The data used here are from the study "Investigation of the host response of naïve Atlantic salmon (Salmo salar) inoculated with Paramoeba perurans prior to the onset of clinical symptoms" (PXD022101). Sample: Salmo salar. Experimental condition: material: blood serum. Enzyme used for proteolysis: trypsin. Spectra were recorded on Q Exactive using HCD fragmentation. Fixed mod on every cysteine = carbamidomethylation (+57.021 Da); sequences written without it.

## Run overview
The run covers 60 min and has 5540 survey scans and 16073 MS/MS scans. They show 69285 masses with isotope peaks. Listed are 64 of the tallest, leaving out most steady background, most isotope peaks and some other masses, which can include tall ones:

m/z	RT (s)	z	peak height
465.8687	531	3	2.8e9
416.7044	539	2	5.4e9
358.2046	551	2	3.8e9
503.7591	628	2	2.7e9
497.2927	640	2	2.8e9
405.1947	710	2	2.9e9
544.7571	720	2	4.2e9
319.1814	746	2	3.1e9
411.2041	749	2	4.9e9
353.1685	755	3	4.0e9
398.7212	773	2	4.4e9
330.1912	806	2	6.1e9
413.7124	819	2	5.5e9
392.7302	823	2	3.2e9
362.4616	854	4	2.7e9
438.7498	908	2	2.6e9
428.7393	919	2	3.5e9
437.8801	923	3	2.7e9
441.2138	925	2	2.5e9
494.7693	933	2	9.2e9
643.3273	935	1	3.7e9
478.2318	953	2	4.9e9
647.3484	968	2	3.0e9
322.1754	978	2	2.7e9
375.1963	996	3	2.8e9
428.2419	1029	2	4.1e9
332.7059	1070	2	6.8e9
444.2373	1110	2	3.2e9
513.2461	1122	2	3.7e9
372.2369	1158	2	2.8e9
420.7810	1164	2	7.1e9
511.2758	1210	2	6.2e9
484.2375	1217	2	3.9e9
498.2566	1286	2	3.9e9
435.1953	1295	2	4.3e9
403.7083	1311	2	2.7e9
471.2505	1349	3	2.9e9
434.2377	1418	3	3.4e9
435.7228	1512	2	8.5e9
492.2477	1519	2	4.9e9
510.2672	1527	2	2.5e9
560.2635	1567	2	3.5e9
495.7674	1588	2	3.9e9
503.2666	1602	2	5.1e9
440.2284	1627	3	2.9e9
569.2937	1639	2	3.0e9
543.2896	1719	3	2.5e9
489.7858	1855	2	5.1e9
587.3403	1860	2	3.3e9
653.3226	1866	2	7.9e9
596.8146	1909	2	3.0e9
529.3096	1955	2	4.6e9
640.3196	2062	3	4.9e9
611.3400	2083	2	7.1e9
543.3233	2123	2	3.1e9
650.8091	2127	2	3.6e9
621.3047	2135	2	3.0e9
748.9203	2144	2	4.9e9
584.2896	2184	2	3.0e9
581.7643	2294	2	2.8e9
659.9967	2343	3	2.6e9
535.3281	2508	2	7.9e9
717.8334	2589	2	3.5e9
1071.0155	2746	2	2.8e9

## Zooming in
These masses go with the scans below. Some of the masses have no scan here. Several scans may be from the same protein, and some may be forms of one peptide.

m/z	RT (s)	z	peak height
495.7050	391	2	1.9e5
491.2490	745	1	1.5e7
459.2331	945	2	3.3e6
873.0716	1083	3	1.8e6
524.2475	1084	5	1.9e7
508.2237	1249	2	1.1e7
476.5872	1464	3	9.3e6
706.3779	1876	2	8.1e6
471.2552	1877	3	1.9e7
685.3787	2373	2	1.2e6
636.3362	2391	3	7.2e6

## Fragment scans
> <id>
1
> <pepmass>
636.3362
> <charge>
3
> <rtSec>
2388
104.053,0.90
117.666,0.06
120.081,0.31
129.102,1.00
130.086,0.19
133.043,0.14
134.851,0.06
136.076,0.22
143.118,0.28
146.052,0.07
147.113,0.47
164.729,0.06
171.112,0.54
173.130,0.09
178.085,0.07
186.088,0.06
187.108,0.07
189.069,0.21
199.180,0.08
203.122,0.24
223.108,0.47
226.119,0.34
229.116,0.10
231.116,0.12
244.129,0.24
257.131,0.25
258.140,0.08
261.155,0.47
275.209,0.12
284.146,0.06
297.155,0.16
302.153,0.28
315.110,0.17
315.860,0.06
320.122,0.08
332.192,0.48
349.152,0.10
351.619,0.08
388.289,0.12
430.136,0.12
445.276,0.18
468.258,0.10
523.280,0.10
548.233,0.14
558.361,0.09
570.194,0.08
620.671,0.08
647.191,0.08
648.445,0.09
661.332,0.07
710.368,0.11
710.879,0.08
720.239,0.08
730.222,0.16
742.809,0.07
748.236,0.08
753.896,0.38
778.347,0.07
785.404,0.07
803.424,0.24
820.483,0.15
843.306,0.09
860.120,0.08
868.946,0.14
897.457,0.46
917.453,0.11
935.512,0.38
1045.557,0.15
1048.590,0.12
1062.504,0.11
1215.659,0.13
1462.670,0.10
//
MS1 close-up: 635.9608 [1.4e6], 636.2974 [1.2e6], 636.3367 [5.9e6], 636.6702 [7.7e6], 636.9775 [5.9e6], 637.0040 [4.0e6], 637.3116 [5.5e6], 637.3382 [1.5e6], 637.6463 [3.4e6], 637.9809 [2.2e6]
Ions assigned: {"y1": 147.113, "y2": 261.155, "y3": 332.192, "y4": 445.276, "y5": 558.361, "y8": 917.453, "y9": 1045.557, "y9^2": 523.280, "y11": 1215.659, "y14^2": 753.896, "y15^2": 803.424, "y16^2": 868.946, "y17^2": 897.457, "b2": 171.112, "b3": 302.153, "y1-H2O": 129.102, "y1-NH3": 130.086, "y2-NH3": 244.129, "b3-H2O": 284.146, "a2": 143.118, "internal AN": 186.088, "internal VS": 187.108, "internal GM": 189.069, "internal MV-CO": 203.122, "internal DI": 229.116, "internal MV": 231.116, "internal SGFG": 349.152, "immonium M": 104.053, "immonium F": 120.081}
Assignment: IGMVSGFGIKEDDIIANK, probability 99%

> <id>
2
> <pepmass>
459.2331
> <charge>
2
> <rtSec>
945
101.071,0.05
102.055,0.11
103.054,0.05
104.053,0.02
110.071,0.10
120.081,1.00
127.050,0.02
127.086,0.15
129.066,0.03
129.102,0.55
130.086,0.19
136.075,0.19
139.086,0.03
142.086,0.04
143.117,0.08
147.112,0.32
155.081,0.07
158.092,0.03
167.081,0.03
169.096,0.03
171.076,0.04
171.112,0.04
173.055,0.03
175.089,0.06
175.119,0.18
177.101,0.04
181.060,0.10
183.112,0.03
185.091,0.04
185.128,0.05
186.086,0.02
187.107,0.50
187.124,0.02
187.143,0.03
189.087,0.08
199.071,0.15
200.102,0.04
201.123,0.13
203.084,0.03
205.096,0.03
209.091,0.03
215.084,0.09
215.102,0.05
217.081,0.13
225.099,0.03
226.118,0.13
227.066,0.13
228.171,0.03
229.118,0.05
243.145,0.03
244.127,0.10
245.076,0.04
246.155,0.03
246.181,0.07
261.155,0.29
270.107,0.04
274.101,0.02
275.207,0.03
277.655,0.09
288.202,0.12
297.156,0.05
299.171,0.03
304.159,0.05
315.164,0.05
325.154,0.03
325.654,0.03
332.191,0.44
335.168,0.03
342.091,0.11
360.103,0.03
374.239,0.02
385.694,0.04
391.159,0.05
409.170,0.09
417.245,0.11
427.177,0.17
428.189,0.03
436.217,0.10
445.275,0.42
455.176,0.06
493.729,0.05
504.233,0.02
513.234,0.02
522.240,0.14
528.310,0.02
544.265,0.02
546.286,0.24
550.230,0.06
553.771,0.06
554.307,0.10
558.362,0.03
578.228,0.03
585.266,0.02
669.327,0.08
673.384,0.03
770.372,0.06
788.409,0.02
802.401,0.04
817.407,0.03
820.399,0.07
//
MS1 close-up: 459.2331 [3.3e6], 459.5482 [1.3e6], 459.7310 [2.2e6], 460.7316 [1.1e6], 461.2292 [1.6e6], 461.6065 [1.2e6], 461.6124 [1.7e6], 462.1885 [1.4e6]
Compared with scan 1, this peptide measures about 989.54 Da lighter. The peaks in common include scan 1's y1, y2, y3, y4 and y5.
Ions assigned: {"y1": 147.112, "y2": 261.155, "y3": 332.191, "y4": 445.275, "y5": 558.362, "y6": 673.384, "y7": 788.409, "b2": 245.076, "b3": 360.103, "y1-H2O": 129.102, "y1-NH3": 130.086, "y2-H2O": 243.145, "y2-NH3": 244.127, "y3-NH3": 315.164, "b2-H2O": 227.066, "b3-H2O": 342.091, "b4-H2O": 455.176, "a1": 102.055, "a2": 217.081, "internal IAN": 299.171}
Assignment: EDDIIANK, probability 99%

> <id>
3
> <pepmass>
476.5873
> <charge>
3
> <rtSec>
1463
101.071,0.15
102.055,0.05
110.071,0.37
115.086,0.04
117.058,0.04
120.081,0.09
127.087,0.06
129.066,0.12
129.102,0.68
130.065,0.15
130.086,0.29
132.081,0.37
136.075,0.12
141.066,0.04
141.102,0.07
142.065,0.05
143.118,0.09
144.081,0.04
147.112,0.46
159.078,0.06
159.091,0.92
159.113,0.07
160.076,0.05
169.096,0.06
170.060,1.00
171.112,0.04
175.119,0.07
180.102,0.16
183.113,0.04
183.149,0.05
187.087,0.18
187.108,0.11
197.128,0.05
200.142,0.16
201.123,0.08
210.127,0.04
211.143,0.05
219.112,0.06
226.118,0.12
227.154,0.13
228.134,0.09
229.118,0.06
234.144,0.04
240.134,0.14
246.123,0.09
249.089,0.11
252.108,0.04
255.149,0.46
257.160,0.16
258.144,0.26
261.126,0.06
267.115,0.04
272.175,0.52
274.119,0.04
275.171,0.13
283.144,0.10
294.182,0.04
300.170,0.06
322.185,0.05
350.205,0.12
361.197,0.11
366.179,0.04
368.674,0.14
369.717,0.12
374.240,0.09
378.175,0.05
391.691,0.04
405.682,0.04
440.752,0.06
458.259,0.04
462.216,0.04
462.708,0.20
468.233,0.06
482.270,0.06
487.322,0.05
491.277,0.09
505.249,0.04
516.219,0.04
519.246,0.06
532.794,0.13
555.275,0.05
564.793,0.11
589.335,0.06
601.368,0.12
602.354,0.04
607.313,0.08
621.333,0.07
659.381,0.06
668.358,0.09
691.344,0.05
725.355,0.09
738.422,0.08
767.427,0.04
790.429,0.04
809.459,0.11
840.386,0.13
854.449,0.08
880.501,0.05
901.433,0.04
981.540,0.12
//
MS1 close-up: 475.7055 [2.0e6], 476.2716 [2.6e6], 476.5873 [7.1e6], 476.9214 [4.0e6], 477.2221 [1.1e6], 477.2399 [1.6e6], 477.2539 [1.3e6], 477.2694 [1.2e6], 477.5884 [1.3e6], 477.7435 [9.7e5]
Ions assigned: {"y1": 147.112, "y2": 275.171, "y3": 374.240, "y4": 487.322, "y5": 601.368, "y6": 738.422, "y6^2": 369.717, "y7": 809.459, "y8": 880.501, "y8^2": 440.752, "y9": 981.540, "y9^2": 491.277, "y10^2": 564.793, "y11^2": 621.333, "b2": 300.170, "y1-H2O": 129.102, "y1-NH3": 130.086, "y2-H2O": 257.160, "y2-NH3": 258.144, "y6-NH3^2": 361.197, "y9-H2O^2": 482.270, "y10-CH4SO^2": 532.794, "y11-CH4SO^2": 589.335, "b8-H2O^2": 462.216, "b8-NH3^2": 462.708, "b9-NH3^2": 519.246, "a2": 272.175, "immonium Q": 101.071, "immonium H": 110.071, "immonium W": 159.091}
Assignment: WIM(+15.99)TAAHNLVQK, probability 99%

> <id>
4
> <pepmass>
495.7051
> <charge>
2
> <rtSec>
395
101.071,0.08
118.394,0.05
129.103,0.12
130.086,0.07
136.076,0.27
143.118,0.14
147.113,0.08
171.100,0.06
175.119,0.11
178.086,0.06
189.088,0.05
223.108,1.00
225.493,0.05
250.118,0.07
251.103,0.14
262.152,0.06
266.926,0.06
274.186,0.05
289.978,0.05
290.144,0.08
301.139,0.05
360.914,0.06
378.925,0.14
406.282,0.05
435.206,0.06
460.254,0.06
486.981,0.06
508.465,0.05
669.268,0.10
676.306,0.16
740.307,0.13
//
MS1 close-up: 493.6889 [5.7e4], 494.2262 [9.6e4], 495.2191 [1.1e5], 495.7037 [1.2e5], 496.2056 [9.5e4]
Ions assigned: {"y1": 147.113, "y3": 435.206, "y5": 669.268, "y6": 740.307, "b2": 251.103, "y1-H2O": 129.103, "y1-NH3": 130.086, "y6-CH4SO": 676.306, "a2": 223.108, "immonium Q": 101.071, "immonium Y": 136.076}
Assignment: SYASM(+15.99)CQK, probability 98%

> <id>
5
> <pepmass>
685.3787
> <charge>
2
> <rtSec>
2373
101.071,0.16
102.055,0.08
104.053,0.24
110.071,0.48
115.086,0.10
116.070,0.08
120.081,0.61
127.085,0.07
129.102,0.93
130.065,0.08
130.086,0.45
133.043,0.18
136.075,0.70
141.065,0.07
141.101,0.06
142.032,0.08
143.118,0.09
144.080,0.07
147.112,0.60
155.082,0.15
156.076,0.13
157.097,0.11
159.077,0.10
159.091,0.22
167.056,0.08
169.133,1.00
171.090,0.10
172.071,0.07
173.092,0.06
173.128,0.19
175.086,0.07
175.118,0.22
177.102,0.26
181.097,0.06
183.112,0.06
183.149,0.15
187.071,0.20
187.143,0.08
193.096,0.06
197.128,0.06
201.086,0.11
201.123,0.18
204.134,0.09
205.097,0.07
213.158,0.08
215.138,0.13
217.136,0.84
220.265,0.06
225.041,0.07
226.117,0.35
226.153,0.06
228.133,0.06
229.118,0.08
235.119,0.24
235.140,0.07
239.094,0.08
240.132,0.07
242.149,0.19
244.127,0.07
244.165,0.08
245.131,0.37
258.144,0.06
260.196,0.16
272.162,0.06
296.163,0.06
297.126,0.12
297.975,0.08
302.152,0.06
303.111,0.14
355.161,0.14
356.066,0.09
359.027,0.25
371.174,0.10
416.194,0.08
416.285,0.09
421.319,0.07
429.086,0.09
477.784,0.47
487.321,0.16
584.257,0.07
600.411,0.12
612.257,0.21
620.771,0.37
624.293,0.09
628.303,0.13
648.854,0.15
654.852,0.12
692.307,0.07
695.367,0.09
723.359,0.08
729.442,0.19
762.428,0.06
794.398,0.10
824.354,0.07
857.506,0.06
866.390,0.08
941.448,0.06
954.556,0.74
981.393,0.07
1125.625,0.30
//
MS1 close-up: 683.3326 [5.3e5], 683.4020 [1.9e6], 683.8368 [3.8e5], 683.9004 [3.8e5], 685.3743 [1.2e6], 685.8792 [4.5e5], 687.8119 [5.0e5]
Ions assigned: {"y1": 147.112, "y2": 260.196, "y4": 416.285, "y5": 487.321, "y6": 600.411, "y7": 729.442, "y8": 857.506, "y9": 954.556, "y9^2": 477.784, "y11": 1125.625, "b2": 245.131, "b3": 302.152, "b4": 416.194, "y1-H2O": 129.102, "y1-NH3": 130.086, "a2": 217.136, "internal AGV": 228.133, "internal LAG": 242.149, "internal MGN": 303.111, "internal PQE": 355.161, "immonium Q": 101.071, "immonium E": 102.055, "immonium M": 104.053}
Assignment: LMGNPQELAGVLK, probability 99%

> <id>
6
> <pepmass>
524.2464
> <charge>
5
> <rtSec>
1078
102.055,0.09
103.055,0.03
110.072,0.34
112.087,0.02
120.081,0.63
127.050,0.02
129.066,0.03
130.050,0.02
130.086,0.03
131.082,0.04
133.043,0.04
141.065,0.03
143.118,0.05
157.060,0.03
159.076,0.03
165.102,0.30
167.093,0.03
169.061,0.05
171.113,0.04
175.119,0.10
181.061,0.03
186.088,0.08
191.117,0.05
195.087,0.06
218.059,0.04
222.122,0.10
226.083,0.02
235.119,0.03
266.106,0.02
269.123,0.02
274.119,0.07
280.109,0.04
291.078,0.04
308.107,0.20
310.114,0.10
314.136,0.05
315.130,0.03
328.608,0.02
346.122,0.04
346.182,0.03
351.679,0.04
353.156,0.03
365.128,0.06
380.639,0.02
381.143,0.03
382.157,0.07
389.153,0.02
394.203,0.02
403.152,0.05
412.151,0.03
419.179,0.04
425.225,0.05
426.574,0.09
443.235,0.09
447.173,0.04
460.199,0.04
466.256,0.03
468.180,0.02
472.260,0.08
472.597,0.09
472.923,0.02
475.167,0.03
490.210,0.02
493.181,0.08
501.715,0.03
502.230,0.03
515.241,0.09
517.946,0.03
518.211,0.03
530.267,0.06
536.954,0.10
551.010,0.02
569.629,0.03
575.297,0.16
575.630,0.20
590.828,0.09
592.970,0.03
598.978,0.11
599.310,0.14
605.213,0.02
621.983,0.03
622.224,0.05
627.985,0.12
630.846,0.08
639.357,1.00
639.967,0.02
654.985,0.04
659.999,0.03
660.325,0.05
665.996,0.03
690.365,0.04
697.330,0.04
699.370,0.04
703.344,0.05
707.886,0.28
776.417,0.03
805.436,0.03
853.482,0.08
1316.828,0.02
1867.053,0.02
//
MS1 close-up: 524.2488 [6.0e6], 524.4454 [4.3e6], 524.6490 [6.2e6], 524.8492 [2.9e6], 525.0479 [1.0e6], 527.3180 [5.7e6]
Ions assigned: {"y1": 175.119, "y3": 346.182, "y4": 443.235, "y4^2": 222.122, "y5": 530.267, "y8": 853.482, "y11^2": 590.828, "y12^2": 639.357, "y12^3": 426.574, "y13^2": 707.886, "y13^3": 472.260, "y14^2": 776.417, "y14^3": 517.946, "y15^3": 536.954, "y16^3": 575.297, "y17^3": 598.978, "y18^3": 627.985, "y19^3": 665.996, "b2": 308.107, "b3": 365.128, "b4": 493.181, "b5": 622.224, "y4-H2O": 425.225, "y12-NH3^2": 630.846, "y13-NH3^2": 699.370, "a2": 280.109, "internal SA-CO": 131.082, "internal SA-H2O": 141.065, "internal SA": 159.076, "internal GH-CO": 167.093, "internal GQ": 186.088, "internal GH": 195.087, "internal CG": 218.059, "internal HP": 235.119, "internal PGN": 269.123, "internal DGH": 310.114, "internal GQE": 315.130, "internal DGHH": 447.173, "immonium E": 102.055, "immonium H": 110.072, "immonium R-NH3": 112.087, "immonium F": 120.081, "immonium C(cam)": 133.043, "y13^3 13C": 472.597, "y16^3 13C": 575.630, "y17^3 13C": 599.310}
Assignment: FCGQENSADGHHPGNRPLLSPGNR, probability 99%

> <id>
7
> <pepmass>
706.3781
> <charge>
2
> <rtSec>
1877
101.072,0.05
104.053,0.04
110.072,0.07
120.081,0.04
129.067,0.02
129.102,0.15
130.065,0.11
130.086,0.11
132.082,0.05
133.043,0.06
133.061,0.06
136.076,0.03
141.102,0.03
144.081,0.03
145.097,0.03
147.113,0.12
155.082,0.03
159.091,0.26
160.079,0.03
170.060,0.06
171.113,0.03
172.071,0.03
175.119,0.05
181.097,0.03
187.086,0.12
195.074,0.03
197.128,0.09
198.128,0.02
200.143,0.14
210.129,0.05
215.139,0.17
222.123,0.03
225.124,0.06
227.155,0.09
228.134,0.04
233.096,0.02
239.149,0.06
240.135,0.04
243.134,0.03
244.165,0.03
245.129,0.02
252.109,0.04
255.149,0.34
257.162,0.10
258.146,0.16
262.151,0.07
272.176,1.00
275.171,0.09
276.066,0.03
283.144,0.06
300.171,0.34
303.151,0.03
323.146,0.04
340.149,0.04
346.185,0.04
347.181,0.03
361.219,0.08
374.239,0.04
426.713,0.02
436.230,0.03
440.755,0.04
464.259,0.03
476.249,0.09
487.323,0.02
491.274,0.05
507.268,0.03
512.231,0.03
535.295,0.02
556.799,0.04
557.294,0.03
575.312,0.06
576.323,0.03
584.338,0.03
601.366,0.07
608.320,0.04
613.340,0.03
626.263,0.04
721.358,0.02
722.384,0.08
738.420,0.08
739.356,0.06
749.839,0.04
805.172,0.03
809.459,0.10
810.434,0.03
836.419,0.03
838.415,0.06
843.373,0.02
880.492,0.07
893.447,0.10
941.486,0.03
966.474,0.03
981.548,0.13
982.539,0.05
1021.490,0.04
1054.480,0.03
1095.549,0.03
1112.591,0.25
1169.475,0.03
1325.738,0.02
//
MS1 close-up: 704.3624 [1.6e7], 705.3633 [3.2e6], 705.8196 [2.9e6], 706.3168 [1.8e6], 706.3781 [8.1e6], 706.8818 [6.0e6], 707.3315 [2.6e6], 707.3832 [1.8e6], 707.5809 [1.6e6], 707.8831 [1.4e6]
Against scan 3, the neutral mass is about 16.00 Da lighter. Shared peaks include scan 3's y4, y5, y6, y7, y8, y8^2, y9 and y9^2. Shifted by that mass, divided by the ion's charge: scan 3's y10^2 to 556.799, y11^2 to 613.340.
Ions assigned: {"y1": 147.113, "y2": 275.171, "y3": 374.239, "y4": 487.323, "y5": 601.366, "y6": 738.420, "y7": 809.459, "y8": 880.492, "y8^2": 440.755, "y9": 981.548, "y9^2": 491.274, "y10": 1112.591, "y10^2": 556.799, "y11^2": 613.340, "b2": 300.171, "y1-H2O": 129.102, "y1-NH3": 130.086, "y2-H2O": 257.162, "y2-NH3": 258.146, "y5-NH3": 584.338, "y10-NH3": 1095.549, "b9-NH3": 1021.490, "a2": 272.176, "internal NL": 228.134, "internal MT": 233.096, "internal IM": 245.129, "internal HN": 252.109, "internal AHN": 323.146, "internal AHNL": 436.230, "internal HNLV": 464.259, "immonium Q": 101.072, "immonium M": 104.053, "immonium H": 110.072, "immonium W": 159.091}
Assignment: WIMTAAHNLVQK, probability 99%
Apparently also in the isolation window: ELDCGNFVDVSR, 2+, precursor 705.82. Ions: y1 175.119, b2 243.134, y2 262.151, y3 361.219, y4 476.249, y5 575.312, y6 722.384, y8 893.447

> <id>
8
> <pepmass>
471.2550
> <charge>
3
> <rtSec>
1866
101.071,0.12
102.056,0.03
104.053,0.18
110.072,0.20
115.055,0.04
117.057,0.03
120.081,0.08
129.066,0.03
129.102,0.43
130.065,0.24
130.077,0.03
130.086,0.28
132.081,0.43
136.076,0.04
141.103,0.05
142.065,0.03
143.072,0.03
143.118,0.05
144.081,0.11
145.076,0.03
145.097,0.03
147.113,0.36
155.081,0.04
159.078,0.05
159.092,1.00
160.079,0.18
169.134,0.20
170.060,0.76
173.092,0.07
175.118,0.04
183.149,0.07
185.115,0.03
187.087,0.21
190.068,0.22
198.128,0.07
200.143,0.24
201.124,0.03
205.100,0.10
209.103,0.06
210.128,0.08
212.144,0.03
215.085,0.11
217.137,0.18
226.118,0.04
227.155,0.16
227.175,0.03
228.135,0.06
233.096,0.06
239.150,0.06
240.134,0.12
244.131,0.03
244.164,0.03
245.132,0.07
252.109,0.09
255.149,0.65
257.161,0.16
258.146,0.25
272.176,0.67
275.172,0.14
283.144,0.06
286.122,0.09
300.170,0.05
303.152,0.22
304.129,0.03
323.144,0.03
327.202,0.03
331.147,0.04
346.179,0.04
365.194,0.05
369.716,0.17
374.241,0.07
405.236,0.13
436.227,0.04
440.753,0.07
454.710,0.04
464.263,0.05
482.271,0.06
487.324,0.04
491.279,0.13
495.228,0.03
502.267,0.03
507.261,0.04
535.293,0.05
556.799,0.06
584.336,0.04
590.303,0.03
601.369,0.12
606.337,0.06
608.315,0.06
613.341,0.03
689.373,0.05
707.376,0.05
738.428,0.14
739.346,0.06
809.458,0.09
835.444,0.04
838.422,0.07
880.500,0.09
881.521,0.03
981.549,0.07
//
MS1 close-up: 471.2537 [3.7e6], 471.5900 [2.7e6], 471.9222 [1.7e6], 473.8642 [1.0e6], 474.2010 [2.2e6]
Same neutral mass as scan 7, at another charge and at about the same time. Recurring here: that scan's y6, y7, y8, y8^2, y9, y9^2, y10^2 and y11^2.
Ions assigned: {"y1": 147.113, "y2": 275.172, "y3": 374.241, "y4": 487.324, "y4^2": 244.164, "y5": 601.369, "y6": 738.428, "y6^2": 369.716, "y7": 809.458, "y7^2": 405.236, "y8": 880.500, "y8^2": 440.753, "y9": 981.549, "y9^2": 491.279, "y10^2": 556.799, "y11^2": 613.341, "b2": 300.170, "y1-H2O": 129.102, "y1-NH3": 130.086, "y2-H2O": 257.161, "y2-NH3": 258.146, "y5-NH3": 584.336, "y9-H2O^2": 482.271, "b8-NH3^2": 454.710, "a2": 272.176, "internal TAA-H2O": 226.118, "internal TAA": 244.131, "internal AHN": 323.144, "internal NLV": 327.202, "internal IMT": 346.179, "internal HNL": 365.194, "internal HNLV": 464.263, "immonium Q": 101.071, "immonium M": 104.053, "immonium H": 110.072, "immonium W": 159.092}
Assignment: WIMTAAHNLVQK, probability 99%

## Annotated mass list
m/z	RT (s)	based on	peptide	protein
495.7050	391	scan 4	SYASM(+15.99)CQK	c1r
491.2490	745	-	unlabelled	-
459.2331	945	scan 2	EDDIIANK	c1r
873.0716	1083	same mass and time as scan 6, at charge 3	FCGQENSADGHHPGNRPLLSPGNR	c1r
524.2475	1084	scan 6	FCGQENSADGHHPGNRPLLSPGNR	c1r
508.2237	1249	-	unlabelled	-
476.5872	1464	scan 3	WIM(+15.99)TAAHNLVQK	c1r
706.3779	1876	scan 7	WIMTAAHNLVQK	c1r
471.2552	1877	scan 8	WIMTAAHNLVQK	c1r
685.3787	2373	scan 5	LMGNPQELAGVLK	tgfbi
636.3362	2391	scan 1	IGMVSGFGIKEDDIIANK	c1r

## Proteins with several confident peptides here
- Scans 1, 2, 3, 4, 6, 7 and 8: 5 peptides of complement subcomponent C1r (c1r, A0ABM3DC40). These scans cover residues 91-114, 353-360, 490-501 and 583-600 of its 707 residues.